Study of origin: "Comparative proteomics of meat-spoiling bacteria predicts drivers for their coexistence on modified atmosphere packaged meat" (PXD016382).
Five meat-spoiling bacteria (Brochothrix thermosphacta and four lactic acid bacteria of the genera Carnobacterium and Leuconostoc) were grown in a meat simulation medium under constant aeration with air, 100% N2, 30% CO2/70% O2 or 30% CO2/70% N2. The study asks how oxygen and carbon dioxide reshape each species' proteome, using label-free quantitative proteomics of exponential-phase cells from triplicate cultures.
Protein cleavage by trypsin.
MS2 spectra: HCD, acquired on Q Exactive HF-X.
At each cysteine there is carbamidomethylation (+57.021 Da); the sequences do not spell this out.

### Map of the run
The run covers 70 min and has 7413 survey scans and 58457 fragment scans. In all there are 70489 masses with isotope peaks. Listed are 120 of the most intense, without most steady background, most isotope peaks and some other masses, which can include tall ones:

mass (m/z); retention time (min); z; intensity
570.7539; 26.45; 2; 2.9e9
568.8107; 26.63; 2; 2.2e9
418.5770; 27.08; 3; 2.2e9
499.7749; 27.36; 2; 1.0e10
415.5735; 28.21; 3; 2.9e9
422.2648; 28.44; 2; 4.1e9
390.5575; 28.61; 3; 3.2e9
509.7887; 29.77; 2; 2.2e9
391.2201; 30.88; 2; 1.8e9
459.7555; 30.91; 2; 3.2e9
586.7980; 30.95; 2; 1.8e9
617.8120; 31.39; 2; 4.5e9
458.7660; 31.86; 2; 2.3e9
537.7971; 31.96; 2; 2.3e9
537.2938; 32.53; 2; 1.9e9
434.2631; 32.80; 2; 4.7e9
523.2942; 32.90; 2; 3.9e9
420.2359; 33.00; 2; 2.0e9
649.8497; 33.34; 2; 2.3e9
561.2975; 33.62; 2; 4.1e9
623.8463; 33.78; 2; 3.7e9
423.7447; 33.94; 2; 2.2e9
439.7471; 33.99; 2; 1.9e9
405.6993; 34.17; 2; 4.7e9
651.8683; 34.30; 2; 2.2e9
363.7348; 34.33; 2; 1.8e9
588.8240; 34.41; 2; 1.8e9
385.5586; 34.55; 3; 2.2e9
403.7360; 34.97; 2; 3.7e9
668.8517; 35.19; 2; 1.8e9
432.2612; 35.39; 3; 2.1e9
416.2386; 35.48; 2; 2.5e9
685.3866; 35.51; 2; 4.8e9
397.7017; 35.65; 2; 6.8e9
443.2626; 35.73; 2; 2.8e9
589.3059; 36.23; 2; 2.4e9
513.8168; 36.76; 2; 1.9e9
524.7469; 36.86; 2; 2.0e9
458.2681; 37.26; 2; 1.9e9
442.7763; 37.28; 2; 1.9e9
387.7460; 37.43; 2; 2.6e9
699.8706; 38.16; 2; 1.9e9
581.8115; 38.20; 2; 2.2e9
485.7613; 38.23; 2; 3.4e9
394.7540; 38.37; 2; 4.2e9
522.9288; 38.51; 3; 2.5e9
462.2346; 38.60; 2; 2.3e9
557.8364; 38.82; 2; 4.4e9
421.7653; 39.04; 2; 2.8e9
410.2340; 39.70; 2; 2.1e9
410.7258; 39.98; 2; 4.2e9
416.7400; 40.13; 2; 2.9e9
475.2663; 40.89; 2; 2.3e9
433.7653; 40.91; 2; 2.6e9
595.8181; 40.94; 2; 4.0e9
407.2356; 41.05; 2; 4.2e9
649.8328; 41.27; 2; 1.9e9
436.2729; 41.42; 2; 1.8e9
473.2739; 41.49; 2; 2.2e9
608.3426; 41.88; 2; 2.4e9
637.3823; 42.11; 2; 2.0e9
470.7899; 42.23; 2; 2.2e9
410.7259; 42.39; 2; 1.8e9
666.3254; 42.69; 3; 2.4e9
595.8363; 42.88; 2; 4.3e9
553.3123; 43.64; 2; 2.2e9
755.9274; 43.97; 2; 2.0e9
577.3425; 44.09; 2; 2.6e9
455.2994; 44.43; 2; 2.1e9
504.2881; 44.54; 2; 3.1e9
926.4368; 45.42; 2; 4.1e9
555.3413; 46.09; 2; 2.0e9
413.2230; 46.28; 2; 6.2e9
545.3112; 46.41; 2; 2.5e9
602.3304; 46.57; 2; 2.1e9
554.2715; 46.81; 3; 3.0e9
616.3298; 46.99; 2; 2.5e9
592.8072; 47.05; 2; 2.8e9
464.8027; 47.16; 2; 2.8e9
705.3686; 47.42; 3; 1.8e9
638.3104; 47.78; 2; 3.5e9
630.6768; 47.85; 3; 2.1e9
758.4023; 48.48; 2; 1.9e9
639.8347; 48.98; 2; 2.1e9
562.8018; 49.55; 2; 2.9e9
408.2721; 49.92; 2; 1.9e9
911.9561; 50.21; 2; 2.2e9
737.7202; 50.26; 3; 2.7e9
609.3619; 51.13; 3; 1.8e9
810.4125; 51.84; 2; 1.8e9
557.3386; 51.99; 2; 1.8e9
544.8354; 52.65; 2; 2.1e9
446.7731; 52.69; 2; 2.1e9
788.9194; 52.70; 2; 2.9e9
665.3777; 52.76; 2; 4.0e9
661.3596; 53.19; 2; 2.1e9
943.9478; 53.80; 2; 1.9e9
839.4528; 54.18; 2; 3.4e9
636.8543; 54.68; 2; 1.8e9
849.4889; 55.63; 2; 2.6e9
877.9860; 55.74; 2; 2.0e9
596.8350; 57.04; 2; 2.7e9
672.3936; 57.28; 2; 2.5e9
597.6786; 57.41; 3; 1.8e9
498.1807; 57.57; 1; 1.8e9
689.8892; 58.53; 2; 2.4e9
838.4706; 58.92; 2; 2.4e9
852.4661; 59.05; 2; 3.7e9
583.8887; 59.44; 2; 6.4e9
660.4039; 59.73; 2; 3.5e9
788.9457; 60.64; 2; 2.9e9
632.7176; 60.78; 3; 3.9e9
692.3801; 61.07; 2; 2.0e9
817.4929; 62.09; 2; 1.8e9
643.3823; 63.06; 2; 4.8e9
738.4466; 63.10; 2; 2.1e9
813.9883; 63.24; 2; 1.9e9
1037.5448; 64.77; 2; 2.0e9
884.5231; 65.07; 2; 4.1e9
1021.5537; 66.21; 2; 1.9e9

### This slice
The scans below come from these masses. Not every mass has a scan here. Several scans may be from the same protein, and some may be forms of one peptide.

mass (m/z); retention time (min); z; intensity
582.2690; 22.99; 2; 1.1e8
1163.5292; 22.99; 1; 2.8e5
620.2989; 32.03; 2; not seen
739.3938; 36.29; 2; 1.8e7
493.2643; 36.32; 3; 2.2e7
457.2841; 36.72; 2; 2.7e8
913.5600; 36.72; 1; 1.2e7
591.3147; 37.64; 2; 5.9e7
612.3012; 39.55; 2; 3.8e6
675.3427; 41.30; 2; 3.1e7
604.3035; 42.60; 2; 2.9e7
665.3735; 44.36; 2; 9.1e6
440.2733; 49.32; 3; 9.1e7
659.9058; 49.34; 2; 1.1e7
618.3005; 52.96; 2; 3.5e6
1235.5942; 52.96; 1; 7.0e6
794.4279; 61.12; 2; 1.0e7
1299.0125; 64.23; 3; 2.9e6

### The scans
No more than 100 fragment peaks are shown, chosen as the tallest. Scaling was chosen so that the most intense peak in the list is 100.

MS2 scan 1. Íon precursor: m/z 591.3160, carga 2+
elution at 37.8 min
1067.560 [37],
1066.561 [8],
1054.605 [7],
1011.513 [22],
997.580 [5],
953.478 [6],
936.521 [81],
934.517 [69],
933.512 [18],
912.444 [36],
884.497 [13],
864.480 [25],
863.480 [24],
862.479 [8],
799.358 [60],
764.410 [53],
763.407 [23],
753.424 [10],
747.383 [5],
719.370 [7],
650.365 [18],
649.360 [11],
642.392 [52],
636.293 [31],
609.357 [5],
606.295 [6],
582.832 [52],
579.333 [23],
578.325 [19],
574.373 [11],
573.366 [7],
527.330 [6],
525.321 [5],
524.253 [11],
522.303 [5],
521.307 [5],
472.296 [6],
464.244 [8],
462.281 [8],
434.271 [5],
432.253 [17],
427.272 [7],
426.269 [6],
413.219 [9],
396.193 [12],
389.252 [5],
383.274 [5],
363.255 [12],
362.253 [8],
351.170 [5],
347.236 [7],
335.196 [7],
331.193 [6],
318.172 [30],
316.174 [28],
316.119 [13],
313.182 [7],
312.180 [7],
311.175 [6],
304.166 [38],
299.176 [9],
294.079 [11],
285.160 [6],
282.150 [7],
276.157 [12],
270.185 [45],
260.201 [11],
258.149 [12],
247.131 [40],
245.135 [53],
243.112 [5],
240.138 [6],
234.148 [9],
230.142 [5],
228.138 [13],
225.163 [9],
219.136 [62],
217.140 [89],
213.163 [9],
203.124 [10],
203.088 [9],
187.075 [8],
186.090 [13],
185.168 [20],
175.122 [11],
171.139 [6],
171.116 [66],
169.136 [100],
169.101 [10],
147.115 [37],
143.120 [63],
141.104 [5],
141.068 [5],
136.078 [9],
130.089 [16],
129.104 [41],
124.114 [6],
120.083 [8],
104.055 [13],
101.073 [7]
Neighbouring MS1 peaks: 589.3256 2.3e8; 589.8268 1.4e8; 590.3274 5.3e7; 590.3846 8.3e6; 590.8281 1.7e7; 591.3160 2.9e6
Possible identities:
1) AVVLYGDESTK (confidence 99%)
Protein: Nitroreductase domain-containing protein (CNY62_02820, A0A1D2LTW5)
Fragment assignments:
- 129.104: y1-H2O+
- 130.089: y1-NH3+
- 136.078: Imm-Y
- 143.120: a2+
- 147.115: y1+
- 171.116: b2+
- 270.185: b3+
- 318.172: y3-NH3+
- 335.196: y3+
- 383.274: b4+
- 464.244: y4+
- 636.293: y6+
- 799.358: y7+
- 912.444: y8+
- 1011.513: y9+
Further peaks fit a co-eluting peptide: QGLNQPLGVEK (2+, m/z 591.84): b2+ 186.090, y2+ 276.157, b3+ 299.176, b4+ 413.219, y4+ 432.253, y6+ 642.392, y8+ 884.497, y9+ 997.580, y10+ 1054.605

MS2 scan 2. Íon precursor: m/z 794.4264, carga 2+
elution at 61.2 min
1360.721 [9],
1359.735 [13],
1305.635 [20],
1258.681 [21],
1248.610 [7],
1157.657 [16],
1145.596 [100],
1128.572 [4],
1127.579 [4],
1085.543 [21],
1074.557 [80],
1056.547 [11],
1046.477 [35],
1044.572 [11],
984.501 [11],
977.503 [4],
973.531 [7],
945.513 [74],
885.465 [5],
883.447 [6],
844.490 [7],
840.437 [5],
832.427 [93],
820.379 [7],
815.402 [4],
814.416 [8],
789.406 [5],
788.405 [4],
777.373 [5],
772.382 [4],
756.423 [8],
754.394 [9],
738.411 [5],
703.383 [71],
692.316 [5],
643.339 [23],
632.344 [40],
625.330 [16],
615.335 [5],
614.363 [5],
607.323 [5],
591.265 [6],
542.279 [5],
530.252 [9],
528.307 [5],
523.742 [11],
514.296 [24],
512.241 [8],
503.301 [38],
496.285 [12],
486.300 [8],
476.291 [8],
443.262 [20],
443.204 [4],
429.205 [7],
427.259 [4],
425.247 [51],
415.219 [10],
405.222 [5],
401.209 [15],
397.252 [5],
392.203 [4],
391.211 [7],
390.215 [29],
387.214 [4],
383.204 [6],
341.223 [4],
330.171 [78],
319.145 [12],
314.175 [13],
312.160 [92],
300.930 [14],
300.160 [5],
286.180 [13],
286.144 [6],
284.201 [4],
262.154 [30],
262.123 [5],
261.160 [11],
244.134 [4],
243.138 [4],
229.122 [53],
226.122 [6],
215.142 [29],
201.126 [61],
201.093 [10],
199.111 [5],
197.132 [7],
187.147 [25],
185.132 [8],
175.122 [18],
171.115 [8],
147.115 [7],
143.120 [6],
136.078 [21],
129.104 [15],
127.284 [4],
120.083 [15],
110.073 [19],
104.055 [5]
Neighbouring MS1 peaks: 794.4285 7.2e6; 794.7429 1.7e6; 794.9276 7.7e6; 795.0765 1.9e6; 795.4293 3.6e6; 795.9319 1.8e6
Possible identities:
1) DITLAELEAELQSR (confidence 99%)
Protein: Phosphoribosyl-ATP pyrophosphatase (hisE, A0A1D2KNY4)
Fragment assignments:
- 175.122: y1+
- 185.132: int. LA
- 187.147: int. IT-CO
- 197.132: int. IT-H2O
- 201.126: a2+
- 215.142: int. IT
- 229.122: b2+
- 243.138: int. EL
- 262.154: y2+
- 286.180: int. TLA
- 312.160: b3-H2O+
- 314.175: int. LAE
- 330.171: b3+
- 390.215: y3+
- 425.247: b4-H2O+
- 427.259: int. LAEL
- 486.300: a5+
- 496.285: b5-H2O+
- 503.301: y4+
- 514.296: b5+
- 625.330: b6-H2O+
- 632.344: y5+
- 643.339: b6+
- 703.383: y6+
- 738.411: b7-H2O+
- 756.423: b7+
- 814.416: y7-H2O+
- 815.402: y7-NH3+
- 832.427: y7+
- 885.465: b8+
- 945.513: y8+
- 1056.547: y9-H2O+
- 1074.557: y9+
- 1085.543: b10+
- 1127.579: y10-H2O+
- 1128.572: y10-NH3+
- 1145.596: y10+
- 1258.681: y11+
- 1359.735: y12+
Further peaks fit a co-eluting peptide: GLIGYTTEFMSLTR (2+, m/z 794.91): b2+ 171.115, b3+ 284.201, b4+ 341.223, y4+ 476.291, y7+ 883.447, y8+ 984.501, y10+ 1248.610, y11+ 1305.635

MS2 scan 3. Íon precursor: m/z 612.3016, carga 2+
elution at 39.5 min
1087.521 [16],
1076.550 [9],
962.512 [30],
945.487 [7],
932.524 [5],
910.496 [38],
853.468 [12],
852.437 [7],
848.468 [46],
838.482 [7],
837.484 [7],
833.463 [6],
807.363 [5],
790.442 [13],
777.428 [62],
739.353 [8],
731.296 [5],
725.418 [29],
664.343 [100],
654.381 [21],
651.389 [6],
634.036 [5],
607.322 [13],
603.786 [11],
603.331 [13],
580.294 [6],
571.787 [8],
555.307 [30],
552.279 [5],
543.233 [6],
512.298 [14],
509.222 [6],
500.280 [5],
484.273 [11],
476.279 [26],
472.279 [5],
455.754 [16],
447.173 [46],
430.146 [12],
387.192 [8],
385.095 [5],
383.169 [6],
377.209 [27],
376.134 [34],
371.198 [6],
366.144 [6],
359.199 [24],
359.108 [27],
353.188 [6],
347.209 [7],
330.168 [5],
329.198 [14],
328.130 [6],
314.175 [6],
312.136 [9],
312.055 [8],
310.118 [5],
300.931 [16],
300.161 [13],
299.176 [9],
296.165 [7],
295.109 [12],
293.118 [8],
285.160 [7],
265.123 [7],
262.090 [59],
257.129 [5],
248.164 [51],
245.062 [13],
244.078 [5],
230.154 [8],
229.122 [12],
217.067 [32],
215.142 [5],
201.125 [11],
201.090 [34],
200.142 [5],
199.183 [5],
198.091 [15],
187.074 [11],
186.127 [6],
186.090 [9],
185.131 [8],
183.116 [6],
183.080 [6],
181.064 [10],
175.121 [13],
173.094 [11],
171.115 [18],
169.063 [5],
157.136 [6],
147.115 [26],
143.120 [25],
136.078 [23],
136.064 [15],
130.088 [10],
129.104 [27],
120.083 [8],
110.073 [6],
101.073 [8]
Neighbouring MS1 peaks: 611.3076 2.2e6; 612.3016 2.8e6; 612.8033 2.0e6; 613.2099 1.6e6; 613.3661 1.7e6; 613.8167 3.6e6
Possible identities:
1) M(+15.99)NNALGMVETK (confidence 99%)
Protein: BMC domain-containing protein (eutM, A0A1D2LKC2)
Fragment assignments:
- 129.104: y1-H2O+
- 130.088: y1-NH3+
- 143.120: int. LG-CO
- 147.115: y1+
- 157.136: int. AL-CO
- 171.115: int. LG
- 185.131: int. AL
- 186.090: int. NA
- 198.091: b2-CH4SO+
- 201.125: int. VE-CO
- 229.122: int. VE
- 230.154: y2-H2O+
- 244.078: b2-H2O+
- 245.062: b2-NH3+
- 248.164: y2+
- 262.090: b2+
- 299.176: int. NAL
- 312.136: b3-CH4SO+
- 330.168: int. VET
- 359.108: b3-NH3+
- 359.199: y3-H2O+
- 376.134: b3+
- 377.209: y3+
- 430.146: b4-NH3+
- 447.173: b4+
- 476.279: y4+
- 543.233: b5-NH3+
- 603.786: p-NH3++
- 607.322: y5+
- 664.343: y6+
- 731.296: b7-NH3+
- 777.428: y7+
- 848.468: y8+
- 945.487: y9-NH3+
- 962.512: y9+
- 1076.550: y10+

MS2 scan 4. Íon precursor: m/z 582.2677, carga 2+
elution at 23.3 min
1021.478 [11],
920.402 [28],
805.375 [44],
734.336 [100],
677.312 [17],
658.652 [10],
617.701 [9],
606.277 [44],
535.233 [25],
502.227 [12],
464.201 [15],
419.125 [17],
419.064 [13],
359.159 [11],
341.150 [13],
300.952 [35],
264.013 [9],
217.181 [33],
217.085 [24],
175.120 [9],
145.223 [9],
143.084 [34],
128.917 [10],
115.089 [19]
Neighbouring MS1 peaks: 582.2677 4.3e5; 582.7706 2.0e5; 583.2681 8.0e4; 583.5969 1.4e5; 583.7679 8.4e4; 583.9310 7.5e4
Possible identities:
1) AATDAGAAACER (confidence 99%)
Protein: BMC domain-containing protein (eutM, A0A1D2LKC2)
Fragment assignments:
- 115.089: a2+
- 143.084: b2+
- 175.120: y1+
- 217.085: int. TD
- 341.150: b4-H2O+
- 359.159: b4+
- 464.201: y3+
- 502.227: y10-H2O++
- 535.233: y4+
- 606.277: y5+
- 677.312: y6+
- 734.336: y7+
- 805.375: y8+
- 920.402: y9+

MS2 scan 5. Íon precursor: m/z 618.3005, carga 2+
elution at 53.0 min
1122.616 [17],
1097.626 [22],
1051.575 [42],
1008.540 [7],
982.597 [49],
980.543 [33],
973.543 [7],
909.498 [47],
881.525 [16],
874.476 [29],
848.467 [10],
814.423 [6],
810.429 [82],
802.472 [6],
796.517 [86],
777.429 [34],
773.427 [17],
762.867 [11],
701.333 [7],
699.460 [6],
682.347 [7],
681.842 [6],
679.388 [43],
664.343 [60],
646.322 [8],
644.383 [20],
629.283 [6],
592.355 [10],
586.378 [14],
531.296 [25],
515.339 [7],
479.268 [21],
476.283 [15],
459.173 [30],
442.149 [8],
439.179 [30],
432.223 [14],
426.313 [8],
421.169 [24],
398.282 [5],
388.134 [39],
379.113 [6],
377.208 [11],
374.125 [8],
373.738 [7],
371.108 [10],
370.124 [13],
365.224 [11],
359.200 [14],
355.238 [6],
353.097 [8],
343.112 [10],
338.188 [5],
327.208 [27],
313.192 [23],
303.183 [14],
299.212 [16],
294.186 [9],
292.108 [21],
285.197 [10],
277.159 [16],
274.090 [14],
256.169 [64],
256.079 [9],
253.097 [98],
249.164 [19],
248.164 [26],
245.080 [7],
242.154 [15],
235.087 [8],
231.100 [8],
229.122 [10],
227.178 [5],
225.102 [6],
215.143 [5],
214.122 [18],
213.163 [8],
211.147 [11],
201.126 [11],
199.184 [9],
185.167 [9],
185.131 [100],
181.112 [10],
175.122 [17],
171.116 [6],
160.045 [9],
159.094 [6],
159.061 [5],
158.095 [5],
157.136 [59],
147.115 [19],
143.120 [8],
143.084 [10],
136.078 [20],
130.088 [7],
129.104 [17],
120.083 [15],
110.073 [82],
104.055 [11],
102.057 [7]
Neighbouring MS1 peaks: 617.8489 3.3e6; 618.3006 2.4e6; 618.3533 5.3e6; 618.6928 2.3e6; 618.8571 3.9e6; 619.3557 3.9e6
Compared with scan 3, the neutral mass is about 12.00 Da heavier. Shared peaks include that scan's y1+, y2+, y3+, y4+, y6+, y7+ and y8+. Moved by the same mass: scan 3's b2+ to 274.090, b3+ to 388.134, b4+ to 459.173.
Possible identities:
1) (+27.99)-MNNALGMVETK (confidence 85%)
Protein: BMC domain-containing protein (eutM, A0A1D2LKC2)
Fragment assignments:
- 102.057: Imm-E
- 104.055: Imm-M
- 129.104: y1-H2O+
- 130.088: y1-NH3+
- 147.115: y1+
- 160.045: b1+
- 248.164: y2+
- 256.079: b2-H2O+
- 274.090: b2+
- 359.200: y3-H2O+
- 370.124: b3-H2O+
- 371.108: b3-NH3+
- 377.208: y3+
- 388.134: b3+
- 442.149: b4-NH3+
- 459.173: b4+
- 476.283: y4+
- 629.283: b6+
- 664.343: y6+
- 777.429: y7+
- 848.467: y8+

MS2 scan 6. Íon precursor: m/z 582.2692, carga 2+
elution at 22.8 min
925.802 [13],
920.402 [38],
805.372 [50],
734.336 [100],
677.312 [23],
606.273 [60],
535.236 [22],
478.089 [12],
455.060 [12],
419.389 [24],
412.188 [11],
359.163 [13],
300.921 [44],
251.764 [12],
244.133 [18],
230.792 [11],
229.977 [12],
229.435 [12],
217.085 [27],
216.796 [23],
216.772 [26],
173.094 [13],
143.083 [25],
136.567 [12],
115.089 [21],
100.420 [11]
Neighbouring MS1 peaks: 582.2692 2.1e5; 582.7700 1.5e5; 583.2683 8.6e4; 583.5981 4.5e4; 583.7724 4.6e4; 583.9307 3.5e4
Same precursor as scan 4 and at about the same time. Recurring here: that scan's b2+, b4+, y4+, y5+, y6+, y7+, y8+ and y9+.
Possible identities:
1) AATDAGAAACER (confidence 99%)
Protein: BMC domain-containing protein (eutM, A0A1D2LKC2)
Fragment assignments:
- 115.089: a2+
- 143.083: b2+
- 173.094: int. AT
- 217.085: int. TD
- 244.133: b3+
- 359.163: b4+
- 412.188: b5-H2O+
- 535.236: y4+
- 606.273: y5+
- 677.312: y6+
- 734.336: y7+
- 805.372: y8+
- 920.402: y9+

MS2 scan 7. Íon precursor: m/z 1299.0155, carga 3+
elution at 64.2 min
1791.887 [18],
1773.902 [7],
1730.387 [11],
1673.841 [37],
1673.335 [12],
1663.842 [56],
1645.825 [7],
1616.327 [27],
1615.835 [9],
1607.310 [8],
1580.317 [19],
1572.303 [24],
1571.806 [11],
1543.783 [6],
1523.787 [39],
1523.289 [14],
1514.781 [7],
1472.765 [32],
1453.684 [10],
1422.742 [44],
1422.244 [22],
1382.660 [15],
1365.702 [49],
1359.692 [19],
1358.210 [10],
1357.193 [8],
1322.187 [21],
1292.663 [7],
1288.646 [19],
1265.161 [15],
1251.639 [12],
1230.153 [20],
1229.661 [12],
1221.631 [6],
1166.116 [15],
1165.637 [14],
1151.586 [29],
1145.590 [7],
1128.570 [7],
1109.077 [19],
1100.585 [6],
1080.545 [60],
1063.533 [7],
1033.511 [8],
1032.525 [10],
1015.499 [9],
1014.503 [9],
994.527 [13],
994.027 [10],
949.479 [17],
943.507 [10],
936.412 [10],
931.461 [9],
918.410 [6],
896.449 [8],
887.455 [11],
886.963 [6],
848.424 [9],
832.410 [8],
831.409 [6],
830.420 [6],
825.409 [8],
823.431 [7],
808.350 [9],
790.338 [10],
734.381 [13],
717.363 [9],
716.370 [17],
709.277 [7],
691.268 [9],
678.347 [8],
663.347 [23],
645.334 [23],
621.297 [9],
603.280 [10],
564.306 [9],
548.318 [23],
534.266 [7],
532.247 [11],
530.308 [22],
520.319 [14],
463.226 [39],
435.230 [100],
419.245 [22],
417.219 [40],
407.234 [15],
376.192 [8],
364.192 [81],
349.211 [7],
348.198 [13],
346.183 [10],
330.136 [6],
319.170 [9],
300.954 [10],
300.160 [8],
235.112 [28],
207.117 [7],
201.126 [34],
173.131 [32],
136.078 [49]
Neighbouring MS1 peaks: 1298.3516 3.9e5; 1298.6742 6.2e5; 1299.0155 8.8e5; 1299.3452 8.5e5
Possible identities:
1) SIYALDANTTLSNAQITETIQTAIAHAPSAFNSQTTK selected as M+2 (confidence 99%)
Protein: Nitroreductase domain-containing protein (CNY62_02820, A0A1D2LTW5)
Fragment assignments:
- 136.078: Imm-Y
- 173.131: a2+
- 201.126: b2+
- 207.117: int. YA-CO
- 235.112: int. YA
- 300.160: int. ALD
- 346.183: b3-H2O+
- 348.198: int. IYA
- 349.211: y3+
- 364.192: b3+
- 407.234: a4+
- 417.219: b4-H2O+
- 435.230: b4+
- 463.226: int. YALD
- 520.319: a5+
- 530.308: b5-H2O+
- 548.318: b5+
- 564.306: y5+
- 645.334: b6-H2O+
- 663.347: b6+
- 678.347: y6+
- 716.370: b7-H2O+
- 734.381: b7+
- 825.409: y7+
- 830.420: b8-H2O+
- 831.409: b8-NH3+
- 832.410: b8-NH3+ isotope
- 848.424: b8+
- 886.963: y17++
- 896.449: y8+
- 931.461: b9-H2O+
- 943.507: y18++
- 949.479: b9+
- 994.027: y19++
- 994.527: y19++ isotope
- 1032.525: b10-H2O+
- 1033.511: b10-NH3+
- 1063.533: y10-NH3+
- 1080.545: y10+
- 1109.077: y21++
- 1145.590: b11-H2O+
- 1151.586: y11+
- 1165.637: y22++
- 1229.661: y23++
- 1230.153: y23++ isotope
- 1265.161: y24++
- 1288.646: y12+
- 1292.663: p-NH3+++
- 1322.187: y25++
- 1357.193: y26-NH3++
- 1359.692: y13+
- 1365.702: y26++
- 1422.244: y27++
- 1422.742: y27++ isotope
- 1472.765: y14+
- 1514.781: y29-NH3++
- 1523.289: y29++
- 1523.787: y29++ isotope
- 1543.783: y15+
- 1571.806: y30-NH3++
- 1572.303: y30-NH3++ isotope
- 1580.317: y30++
- 1607.310: y31-NH3++
- 1615.835: y31++
- 1616.327: y31++ isotope
- 1673.335: y32++
- 1673.841: y32++ isotope

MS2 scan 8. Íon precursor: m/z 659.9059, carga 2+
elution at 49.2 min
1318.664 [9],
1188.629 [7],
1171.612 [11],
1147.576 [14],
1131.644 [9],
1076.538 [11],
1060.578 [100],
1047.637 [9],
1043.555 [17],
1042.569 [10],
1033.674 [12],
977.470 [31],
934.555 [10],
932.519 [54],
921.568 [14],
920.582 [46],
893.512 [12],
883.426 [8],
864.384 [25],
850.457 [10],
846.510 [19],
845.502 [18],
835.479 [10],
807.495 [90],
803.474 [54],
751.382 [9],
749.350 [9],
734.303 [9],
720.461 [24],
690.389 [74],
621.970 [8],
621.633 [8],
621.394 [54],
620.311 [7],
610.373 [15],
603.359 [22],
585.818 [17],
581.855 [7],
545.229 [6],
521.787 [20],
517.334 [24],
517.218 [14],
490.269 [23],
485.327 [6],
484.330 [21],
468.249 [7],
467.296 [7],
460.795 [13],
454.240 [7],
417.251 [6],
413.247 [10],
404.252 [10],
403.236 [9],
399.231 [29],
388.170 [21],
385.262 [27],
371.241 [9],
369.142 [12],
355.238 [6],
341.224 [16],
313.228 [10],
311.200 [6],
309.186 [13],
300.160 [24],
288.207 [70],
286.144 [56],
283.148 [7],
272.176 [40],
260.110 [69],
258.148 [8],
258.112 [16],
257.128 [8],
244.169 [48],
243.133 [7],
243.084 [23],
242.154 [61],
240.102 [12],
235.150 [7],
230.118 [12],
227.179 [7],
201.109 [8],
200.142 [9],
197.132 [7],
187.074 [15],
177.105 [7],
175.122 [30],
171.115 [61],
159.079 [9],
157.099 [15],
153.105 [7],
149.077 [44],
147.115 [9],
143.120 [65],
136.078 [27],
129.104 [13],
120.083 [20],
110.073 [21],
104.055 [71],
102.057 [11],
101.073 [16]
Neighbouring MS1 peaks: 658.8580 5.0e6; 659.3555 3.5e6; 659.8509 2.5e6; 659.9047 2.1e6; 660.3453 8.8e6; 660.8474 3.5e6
Possible identities:
1) VGELLSVHVIPR (confidence 99%)
Protein: BMC domain-containing protein (eutM, A0A1D2LKC2)
Fragment assignments:
- 102.057: Imm-E
- 110.073: Imm-H
- 129.104: a2+
- 157.099: b2+
- 175.122: y1+
- 258.148: a3+
- 272.176: y2+
- 286.144: b3+
- 300.160: int. GEL
- 385.262: y3+
- 399.231: b4+
- 404.252: y7++
- 413.247: int. GELL
- 460.795: y8++
- 484.330: y4+
- 517.334: y9++
- 581.855: y10++
- 610.373: y11++
- 621.394: y5+
- 720.461: y6+
- 807.495: y7+
- 835.479: b8+
- 920.582: y8+
- 934.555: b9+
- 1033.674: y9+
- 1047.637: b10+

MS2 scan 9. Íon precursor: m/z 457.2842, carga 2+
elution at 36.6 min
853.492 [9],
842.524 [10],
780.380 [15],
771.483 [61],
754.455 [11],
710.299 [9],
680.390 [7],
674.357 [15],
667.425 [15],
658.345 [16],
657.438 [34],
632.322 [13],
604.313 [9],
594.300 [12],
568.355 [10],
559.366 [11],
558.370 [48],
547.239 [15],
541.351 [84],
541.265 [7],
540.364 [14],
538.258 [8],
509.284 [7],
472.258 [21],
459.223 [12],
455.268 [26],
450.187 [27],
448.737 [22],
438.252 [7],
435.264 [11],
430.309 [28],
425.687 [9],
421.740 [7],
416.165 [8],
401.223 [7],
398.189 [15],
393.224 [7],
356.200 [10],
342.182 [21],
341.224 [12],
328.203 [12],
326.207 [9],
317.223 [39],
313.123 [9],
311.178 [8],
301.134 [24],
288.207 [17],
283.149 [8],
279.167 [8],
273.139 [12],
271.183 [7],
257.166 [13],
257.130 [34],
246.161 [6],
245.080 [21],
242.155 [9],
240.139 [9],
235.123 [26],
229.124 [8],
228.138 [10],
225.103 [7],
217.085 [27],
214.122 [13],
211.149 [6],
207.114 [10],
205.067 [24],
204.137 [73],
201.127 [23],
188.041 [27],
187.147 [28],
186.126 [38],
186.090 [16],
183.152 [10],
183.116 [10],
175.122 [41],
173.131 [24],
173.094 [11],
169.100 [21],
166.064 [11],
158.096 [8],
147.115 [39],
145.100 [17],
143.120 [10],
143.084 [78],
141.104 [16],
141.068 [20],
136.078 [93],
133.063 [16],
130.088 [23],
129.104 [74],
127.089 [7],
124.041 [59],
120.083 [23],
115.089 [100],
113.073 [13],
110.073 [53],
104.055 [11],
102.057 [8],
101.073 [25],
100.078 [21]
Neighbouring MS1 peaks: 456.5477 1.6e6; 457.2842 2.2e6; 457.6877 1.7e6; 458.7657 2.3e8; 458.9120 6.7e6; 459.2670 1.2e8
Possible identities:
1) AANVQLIGK (confidence 99%)
Protein: BMC domain-containing protein (eutM, A0A1D2LKC2)
Fragment assignments:
- 101.073: Imm-Q
- 115.089: a2+
- 129.104: y1-H2O+
- 130.088: y1-NH3+
- 143.084: b2+
- 147.115: y1+
- 186.126: y2-H2O+
- 204.137: y2+
- 257.130: b3+
- 317.223: y3+
- 328.203: a4+
- 341.224: int. VQL
- 342.182: int. NVQ
- 356.200: b4+
- 430.309: y4+
- 455.268: int. NVQL
- 558.370: y5+
- 657.438: y6+
- 754.455: y7-NH3+
- 771.483: y7+
- 842.524: y8+

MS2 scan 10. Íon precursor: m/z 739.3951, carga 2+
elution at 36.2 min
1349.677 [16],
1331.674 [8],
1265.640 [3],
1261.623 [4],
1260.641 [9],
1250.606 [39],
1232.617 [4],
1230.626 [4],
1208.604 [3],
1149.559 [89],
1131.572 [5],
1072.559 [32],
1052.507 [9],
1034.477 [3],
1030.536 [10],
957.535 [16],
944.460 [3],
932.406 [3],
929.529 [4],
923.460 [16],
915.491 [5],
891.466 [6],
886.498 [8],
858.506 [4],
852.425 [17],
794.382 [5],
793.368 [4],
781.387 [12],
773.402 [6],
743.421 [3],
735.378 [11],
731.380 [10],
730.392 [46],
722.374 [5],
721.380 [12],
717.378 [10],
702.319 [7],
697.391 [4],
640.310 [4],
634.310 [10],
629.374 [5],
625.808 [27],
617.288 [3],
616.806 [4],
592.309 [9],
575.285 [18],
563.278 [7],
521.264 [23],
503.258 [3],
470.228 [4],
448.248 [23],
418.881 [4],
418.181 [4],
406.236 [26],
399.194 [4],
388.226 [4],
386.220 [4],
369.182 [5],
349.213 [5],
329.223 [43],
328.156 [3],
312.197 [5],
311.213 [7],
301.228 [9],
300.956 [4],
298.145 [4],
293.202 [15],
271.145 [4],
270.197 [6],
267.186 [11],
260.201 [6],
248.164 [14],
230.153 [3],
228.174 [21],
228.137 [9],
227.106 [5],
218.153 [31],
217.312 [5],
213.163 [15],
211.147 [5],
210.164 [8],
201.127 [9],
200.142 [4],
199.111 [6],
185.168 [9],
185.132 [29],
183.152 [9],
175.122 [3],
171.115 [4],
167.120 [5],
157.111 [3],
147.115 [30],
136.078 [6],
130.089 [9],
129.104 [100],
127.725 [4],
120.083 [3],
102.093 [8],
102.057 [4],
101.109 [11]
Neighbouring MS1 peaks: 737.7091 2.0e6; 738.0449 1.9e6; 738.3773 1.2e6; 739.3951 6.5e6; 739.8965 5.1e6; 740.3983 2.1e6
Possible identities:
1) KVTPEAAFADTEAK (confidence 99%)
Protein: Nitroreductase domain-containing protein (CNY62_02820, A0A1D2LTW5)
Fragment assignments:
- 101.109: a1+
- 102.057: Imm-E
- 120.083: Imm-F
- 129.104: y1-H2O+
- 130.089: y1-NH3+
- 147.115: y1+
- 171.115: int. TP-CO
- 199.111: int. TP
- 200.142: y2-H2O+
- 201.127: y2-NH3+
- 210.164: b2-H2O+
- 211.147: b2-NH3+
- 218.153: y2+
- 227.106: int. PE
- 228.174: b2+
- 298.145: int. PEA
- 301.228: a3+
- 311.213: b3-H2O+
- 312.197: b3-NH3+
- 328.156: int. TPE
- 329.223: b3+
- 369.182: int. PEAA
- 399.194: int. TPEA
- 448.248: y4+
- 563.278: y5+
- 575.285: y11++
- 616.806: y12-H2O++
- 617.288: y6-NH3+
- 625.808: y12++
- 634.310: y6+
- 697.391: b7+
- 730.392: p-H2O++
- 781.387: y7+
- 852.425: y8+
- 923.460: y9+
- 1030.536: b10+
- 1052.507: y10+
- 1149.559: y11+
- 1250.606: y12+
- 1260.641: b12+
- 1331.674: b13+
- 1349.677: y13+

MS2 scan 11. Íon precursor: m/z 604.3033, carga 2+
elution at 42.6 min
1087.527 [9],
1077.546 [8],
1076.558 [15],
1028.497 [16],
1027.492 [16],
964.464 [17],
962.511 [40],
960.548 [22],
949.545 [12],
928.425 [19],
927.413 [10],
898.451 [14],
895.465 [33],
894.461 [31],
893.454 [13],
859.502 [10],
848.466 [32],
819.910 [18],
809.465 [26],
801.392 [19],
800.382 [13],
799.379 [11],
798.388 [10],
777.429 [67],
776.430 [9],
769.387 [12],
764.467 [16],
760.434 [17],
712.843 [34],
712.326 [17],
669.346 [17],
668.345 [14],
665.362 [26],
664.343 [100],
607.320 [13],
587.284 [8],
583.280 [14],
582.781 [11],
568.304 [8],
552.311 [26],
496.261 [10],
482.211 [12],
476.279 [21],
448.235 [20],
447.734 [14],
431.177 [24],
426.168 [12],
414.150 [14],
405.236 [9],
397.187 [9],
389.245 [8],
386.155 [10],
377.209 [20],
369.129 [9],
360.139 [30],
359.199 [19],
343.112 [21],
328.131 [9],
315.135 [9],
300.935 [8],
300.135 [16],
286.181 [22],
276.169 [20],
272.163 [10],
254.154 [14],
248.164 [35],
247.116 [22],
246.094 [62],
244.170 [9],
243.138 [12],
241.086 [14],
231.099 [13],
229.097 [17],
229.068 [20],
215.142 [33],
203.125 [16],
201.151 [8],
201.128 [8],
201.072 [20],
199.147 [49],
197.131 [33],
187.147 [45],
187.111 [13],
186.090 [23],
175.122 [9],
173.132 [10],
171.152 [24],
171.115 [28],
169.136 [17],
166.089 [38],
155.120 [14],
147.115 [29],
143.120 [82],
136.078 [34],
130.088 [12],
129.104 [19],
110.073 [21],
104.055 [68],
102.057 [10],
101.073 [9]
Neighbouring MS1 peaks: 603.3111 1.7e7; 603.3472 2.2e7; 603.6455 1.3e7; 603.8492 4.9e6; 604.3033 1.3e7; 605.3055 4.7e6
Against scan 3, this peptide measures about 16.00 Da lighter. Recurring here: scan 3's y3+, y4+, y5+, y6+, y7+, y8+, y9+ and y10+. Shifted by that mass: scan 3's b2+ to 246.094, b3+ to 360.139, b4+ to 431.177.
Possible identities:
1) MNNALGMVETK (confidence 99%)
Protein: BMC domain-containing protein (eutM, A0A1D2LKC2)
Fragment assignments:
- 102.057: Imm-E
- 104.055: Imm-M
- 129.104: y1-H2O+
- 130.088: y1-NH3+
- 147.115: y1+
- 229.068: b2-NH3+
- 246.094: b2+
- 248.164: y2+
- 300.135: int. NNA
- 343.112: b3-NH3+
- 359.199: y3-H2O+
- 360.139: b3+
- 377.209: y3+
- 414.150: b4-NH3+
- 431.177: b4+
- 476.279: y4+
- 583.280: b6-H2O+
- 607.320: y5+
- 664.343: y6+
- 777.429: y7+
- 848.466: y8+
- 962.511: y9+
- 1076.558: y10+

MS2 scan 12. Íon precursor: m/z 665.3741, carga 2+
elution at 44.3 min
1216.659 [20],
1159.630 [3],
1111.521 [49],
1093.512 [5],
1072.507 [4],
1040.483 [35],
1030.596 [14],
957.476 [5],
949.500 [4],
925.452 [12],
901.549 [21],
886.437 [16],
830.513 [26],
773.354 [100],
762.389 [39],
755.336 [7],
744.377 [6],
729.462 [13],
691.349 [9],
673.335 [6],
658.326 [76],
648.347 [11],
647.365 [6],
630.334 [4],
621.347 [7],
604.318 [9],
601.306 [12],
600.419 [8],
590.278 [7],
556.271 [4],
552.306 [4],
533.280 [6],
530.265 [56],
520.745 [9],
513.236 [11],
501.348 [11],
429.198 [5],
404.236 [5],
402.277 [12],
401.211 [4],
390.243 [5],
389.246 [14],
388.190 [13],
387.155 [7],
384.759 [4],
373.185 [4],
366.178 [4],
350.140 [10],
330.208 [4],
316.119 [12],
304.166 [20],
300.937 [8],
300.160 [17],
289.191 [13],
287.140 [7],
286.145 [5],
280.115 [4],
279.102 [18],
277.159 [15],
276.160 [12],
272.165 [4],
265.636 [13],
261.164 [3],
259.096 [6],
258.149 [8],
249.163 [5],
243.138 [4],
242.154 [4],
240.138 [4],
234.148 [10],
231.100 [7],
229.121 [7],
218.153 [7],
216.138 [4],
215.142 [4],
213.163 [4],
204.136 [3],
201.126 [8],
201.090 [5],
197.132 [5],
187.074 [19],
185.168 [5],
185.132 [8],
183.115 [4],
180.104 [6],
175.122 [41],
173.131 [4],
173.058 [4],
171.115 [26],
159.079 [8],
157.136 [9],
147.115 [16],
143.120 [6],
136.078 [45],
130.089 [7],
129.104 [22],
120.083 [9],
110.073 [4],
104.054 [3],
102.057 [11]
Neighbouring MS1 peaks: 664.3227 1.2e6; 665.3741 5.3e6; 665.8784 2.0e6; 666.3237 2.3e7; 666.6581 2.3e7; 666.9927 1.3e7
Possible identities:
1) IGEEATEVVIAAK (confidence 99%)
Protein: Phosphoribosyl-ATP pyrophosphatase (hisE, A0A1D2KNY4)
Fragment assignments:
- 102.057: Imm-E
- 129.104: y1-H2O+
- 130.089: y1-NH3+
- 143.120: a2+
- 147.115: y1+
- 171.115: b2+
- 201.126: y2-NH3+
- 218.153: y2+
- 272.165: a3+
- 289.191: y3+
- 300.160: b3+
- 402.277: y4+
- 501.348: y5+
- 600.419: y6+
- 729.462: y7+
- 830.513: y8+
- 901.549: y9+
- 1030.596: y10+
- 1159.630: y11+
- 1216.659: y12+
Further peaks fit a co-eluting peptide: KGFAEASAYDAIDGAPEER (3+, m/z 666.32): y1+ 175.122, y2+ 304.166, b4+ 404.236, y4+ 530.265, b5+ 533.280, y5+ 601.306, b6+ 604.318, y6+ 658.326, b7+ 691.349, b8+ 762.389, y7+ 773.354, y8+ 886.437, b9+ 925.452, y9+ 957.476, b10+ 1040.483, y10+ 1072.507, b11+ 1111.521

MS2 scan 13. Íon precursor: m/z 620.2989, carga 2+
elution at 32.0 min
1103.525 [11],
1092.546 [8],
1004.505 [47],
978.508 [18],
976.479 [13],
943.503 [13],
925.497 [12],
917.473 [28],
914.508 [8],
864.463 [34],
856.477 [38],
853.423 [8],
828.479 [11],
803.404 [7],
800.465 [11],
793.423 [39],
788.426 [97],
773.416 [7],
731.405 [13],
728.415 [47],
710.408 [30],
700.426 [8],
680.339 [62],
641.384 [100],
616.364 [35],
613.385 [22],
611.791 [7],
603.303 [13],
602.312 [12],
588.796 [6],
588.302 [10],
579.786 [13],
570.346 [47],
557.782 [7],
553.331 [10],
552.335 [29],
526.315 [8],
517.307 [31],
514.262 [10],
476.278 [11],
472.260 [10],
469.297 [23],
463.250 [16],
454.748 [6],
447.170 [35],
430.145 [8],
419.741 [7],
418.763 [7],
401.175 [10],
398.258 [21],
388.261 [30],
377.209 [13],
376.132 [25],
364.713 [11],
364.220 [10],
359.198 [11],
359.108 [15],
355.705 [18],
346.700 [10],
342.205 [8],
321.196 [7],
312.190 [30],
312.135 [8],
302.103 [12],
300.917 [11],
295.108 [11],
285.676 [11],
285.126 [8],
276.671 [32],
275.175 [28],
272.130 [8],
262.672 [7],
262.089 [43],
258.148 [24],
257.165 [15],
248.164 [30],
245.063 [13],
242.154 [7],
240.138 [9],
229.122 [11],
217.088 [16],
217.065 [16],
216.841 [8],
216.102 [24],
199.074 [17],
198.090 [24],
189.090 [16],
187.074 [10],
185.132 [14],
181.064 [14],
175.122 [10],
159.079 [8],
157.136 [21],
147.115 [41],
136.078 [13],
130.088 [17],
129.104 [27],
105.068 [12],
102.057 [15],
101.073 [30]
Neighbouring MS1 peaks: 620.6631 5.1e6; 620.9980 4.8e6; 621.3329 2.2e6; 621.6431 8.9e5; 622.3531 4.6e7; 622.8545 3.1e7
Compared with scan 3, this peptide measures about 15.99 Da heavier. Shared peaks include scan 3's b2+, b3+, b4+, y1+, y2+, y3+ and y4+. Moved by the same mass: scan 3's y6+ to 680.339, y7+ to 793.423, y8+ to 864.463, y9+ to 978.508, y10+ to 1092.546.
Possible identities:
1) M(+15.99)NNALGM(+15.99)VETK (confidence 99%)
Protein: BMC domain-containing protein (eutM, A0A1D2LKC2)
Fragment assignments:
- 102.057: Imm-E
- 129.104: y1-H2O+
- 130.088: y1-NH3+
- 147.115: y1+
- 198.090: b2-CH4SO+
- 242.154: int. ALG
- 245.063: b2-NH3+
- 248.164: y2+
- 262.089: b2+
- 312.135: b3-CH4SO+
- 359.108: b3-NH3+
- 359.198: y3-H2O+
- 376.132: b3+
- 377.209: y3+
- 430.145: b4-NH3+
- 447.170: b4+
- 476.278: y4+
- 588.302: p-CH4SO++
- 611.791: p-NH3++
- 680.339: y6+
- 793.423: y7+
- 800.465: y8-CH4SO+
- 864.463: y8+
- 914.508: y9-CH4SO+
- 978.508: y9+
- 1092.546: y10+
Further peaks fit a co-eluting peptide: RIQATASQSEGDVELQK (3+, m/z 620.66): y2+ 275.175, y3+ 388.261, b3+ 398.258, b4+ 469.297, y4+ 517.307, b5+ 570.346, b6+ 641.384, b7+ 728.415, y6+ 731.405, y7+ 788.426, b8+ 856.477, y8+ 917.473, b9+ 943.503, y9+ 1004.505

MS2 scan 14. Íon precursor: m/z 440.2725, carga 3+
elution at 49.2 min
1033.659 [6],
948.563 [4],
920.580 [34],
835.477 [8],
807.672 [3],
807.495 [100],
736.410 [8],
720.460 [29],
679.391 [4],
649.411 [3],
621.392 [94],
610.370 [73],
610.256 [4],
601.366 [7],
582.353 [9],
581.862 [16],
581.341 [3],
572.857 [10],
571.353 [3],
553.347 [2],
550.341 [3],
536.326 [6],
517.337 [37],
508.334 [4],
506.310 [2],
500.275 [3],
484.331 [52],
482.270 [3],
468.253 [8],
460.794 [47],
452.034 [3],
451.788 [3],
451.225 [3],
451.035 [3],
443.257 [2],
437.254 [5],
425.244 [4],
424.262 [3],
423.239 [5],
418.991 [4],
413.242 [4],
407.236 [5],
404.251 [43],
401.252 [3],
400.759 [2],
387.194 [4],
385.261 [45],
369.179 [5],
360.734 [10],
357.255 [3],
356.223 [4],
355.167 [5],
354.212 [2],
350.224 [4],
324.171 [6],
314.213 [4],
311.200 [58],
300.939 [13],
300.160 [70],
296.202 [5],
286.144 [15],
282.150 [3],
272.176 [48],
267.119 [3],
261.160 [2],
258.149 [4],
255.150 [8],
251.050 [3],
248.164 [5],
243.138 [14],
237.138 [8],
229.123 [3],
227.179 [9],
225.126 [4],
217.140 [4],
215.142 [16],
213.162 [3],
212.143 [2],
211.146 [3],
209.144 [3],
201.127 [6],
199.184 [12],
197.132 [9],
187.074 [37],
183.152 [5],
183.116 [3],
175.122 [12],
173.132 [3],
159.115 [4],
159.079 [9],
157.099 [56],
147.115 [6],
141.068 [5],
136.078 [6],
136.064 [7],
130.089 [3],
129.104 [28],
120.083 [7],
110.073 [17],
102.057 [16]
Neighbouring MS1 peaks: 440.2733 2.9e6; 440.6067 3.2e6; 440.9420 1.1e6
Same neutral mass as scan 8, at another charge and at about the same time. Recurring here: scan 8's y7+, y7++, y8+, y8++, y9+, y9++, y10++ and y11++.
Possible identities:
1) VGELLSVHVIPR (confidence 99%)
Protein: BMC domain-containing protein (eutM, A0A1D2LKC2)
Fragment assignments:
- 102.057: Imm-E
- 110.073: Imm-H
- 129.104: a2+
- 157.099: b2+
- 159.079: int. GE-CO
- 173.132: int. LS-CO
- 175.122: y1+
- 183.116: int. LS-H2O
- 183.152: int. IP-CO
- 187.074: int. GE
- 199.184: int. LL-CO
- 201.127: int. LS
- 209.144: int. VH-CO
- 211.146: int. IP
- 213.162: int. VI
- 215.142: int. EL-CO
- 225.126: int. EL-H2O
- 227.179: int. LL
- 237.138: int. VH
- 243.138: int. EL
- 255.150: y2-NH3+
- 258.149: a3+
- 272.176: y2+
- 282.150: int. GEL-H2O
- 286.144: b3+
- 296.202: int. LLS-H2O
- 300.160: int. GEL
- 311.200: y5++
- 314.213: int. LLS
- 324.171: int. SVH
- 350.224: int. HVI
- 356.223: int. ELL
- 360.734: y6++
- 385.261: y3+
- 404.251: y7++
- 413.242: int. GELL
- 423.239: int. SVHV
- 437.254: int. LSVH
- 443.257: int. ELLS
- 451.788: y8-H2O++
- 460.794: y8++
- 484.331: y4+
- 508.334: y9-H2O++
- 517.337: y9++
- 572.857: y10-H2O++
- 581.341: b6-H2O+
- 581.862: y10++
- 601.366: y11-H2O++
- 610.370: y11++
- 621.392: y5+
- 720.460: y6+
- 807.495: y7+
- 835.477: b8+
- 920.580: y8+
- 1033.659: y9+

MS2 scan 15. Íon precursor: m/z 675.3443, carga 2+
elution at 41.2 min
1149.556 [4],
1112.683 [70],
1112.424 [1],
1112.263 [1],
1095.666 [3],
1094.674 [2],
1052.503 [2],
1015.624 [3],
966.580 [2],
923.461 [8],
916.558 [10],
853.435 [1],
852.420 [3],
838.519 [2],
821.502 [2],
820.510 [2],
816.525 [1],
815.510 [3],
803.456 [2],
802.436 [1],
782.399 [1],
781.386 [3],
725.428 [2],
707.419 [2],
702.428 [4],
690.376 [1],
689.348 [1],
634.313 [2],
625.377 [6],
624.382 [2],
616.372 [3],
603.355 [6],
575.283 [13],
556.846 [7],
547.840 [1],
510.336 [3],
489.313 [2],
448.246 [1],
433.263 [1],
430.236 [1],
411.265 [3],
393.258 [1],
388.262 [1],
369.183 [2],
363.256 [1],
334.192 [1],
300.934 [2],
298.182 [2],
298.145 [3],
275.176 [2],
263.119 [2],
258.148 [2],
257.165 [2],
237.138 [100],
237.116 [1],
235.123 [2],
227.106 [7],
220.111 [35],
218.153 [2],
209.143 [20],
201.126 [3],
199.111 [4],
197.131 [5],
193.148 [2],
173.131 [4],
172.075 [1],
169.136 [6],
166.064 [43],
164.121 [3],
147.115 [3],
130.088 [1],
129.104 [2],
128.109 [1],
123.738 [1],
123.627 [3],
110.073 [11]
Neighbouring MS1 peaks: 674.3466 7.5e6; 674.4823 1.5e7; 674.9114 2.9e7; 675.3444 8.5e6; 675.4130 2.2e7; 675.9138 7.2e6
Against scan 10, the neutral mass is about 128.10 Da lighter. Shared peaks include that scan's y4+, y6+, y7+, y8+, y9+, y10+, y11+ and y11++. Shifted by that mass: scan 10's b3+ to 201.126 (b2+ here).
Possible identities:
1) VTPEAAFADTEAK (confidence 90%)
Protein: Nitroreductase domain-containing protein (CNY62_02820, A0A1D2LTW5)
Fragment assignments:
- 129.104: y1-H2O+
- 130.088: y1-NH3+
- 147.115: y1+
- 173.131: a2+
- 201.126: b2+
- 218.153: y2+
- 298.182: b3+
- 430.236: y4-H2O+
- 448.246: y4+
- 575.283: y11++
- 634.313: y6+
- 781.386: y7+
- 852.420: y8+
- 923.461: y9+
- 1052.503: y10+
- 1149.556: y11+

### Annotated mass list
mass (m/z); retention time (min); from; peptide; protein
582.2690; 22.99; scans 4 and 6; AATDAGAAACER; eutM
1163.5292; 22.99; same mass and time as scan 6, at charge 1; AATDAGAAACER; eutM
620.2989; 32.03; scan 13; M(+15.99)NNALGM(+15.99)VETK; eutM
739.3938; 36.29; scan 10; KVTPEAAFADTEAK; Nitroreductase domain-containing protein (A0A1D2LTW5)
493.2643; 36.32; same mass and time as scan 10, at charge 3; KVTPEAAFADTEAK; Nitroreductase domain-containing protein (A0A1D2LTW5)
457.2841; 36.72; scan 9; AANVQLIGK; eutM
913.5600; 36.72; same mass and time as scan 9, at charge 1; AANVQLIGK; eutM
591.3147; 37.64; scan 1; AVVLYGDESTK; Nitroreductase domain-containing protein (A0A1D2LTW5)
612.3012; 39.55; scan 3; M(+15.99)NNALGMVETK; eutM
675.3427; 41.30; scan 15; VTPEAAFADTEAK; Nitroreductase domain-containing protein (A0A1D2LTW5)
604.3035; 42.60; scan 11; MNNALGMVETK; eutM
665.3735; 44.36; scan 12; IGEEATEVVIAAK; hisE
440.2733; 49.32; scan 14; VGELLSVHVIPR; eutM
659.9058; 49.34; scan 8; VGELLSVHVIPR; eutM
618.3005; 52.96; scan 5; (+27.99)-MNNALGMVETK; eutM
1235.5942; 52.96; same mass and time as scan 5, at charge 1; (+27.99)-MNNALGMVETK; eutM
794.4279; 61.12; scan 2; DITLAELEAELQSR; hisE
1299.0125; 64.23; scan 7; SIYALDANTTLSNAQITETIQTAIAHAPSAFNSQTTK selected as M+2; Nitroreductase domain-containing protein (A0A1D2LTW5)

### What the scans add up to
- Scans 1, 7, 10 and 15: 4 peptides of Nitroreductase domain-containing protein (CNY62_02820, A0A1D2LTW5). These scans cover residues 14-61 and 72-85 of its 200 residues.
- Scans 2 and 12: 2 peptides of Phosphoribosyl-ATP pyrophosphatase (hisE, A0A1D2KNY4). These scans cover residues 39-51 and 77-90 of its 106 residues.
- Scans 3, 4, 5, 6, 8, 9, 11, 13 and 14: 4 peptides of BMC domain-containing protein (eutM, A0A1D2LKC2). These scans cover residues 1-11, 26-34 and 55-78 of its 89 residues.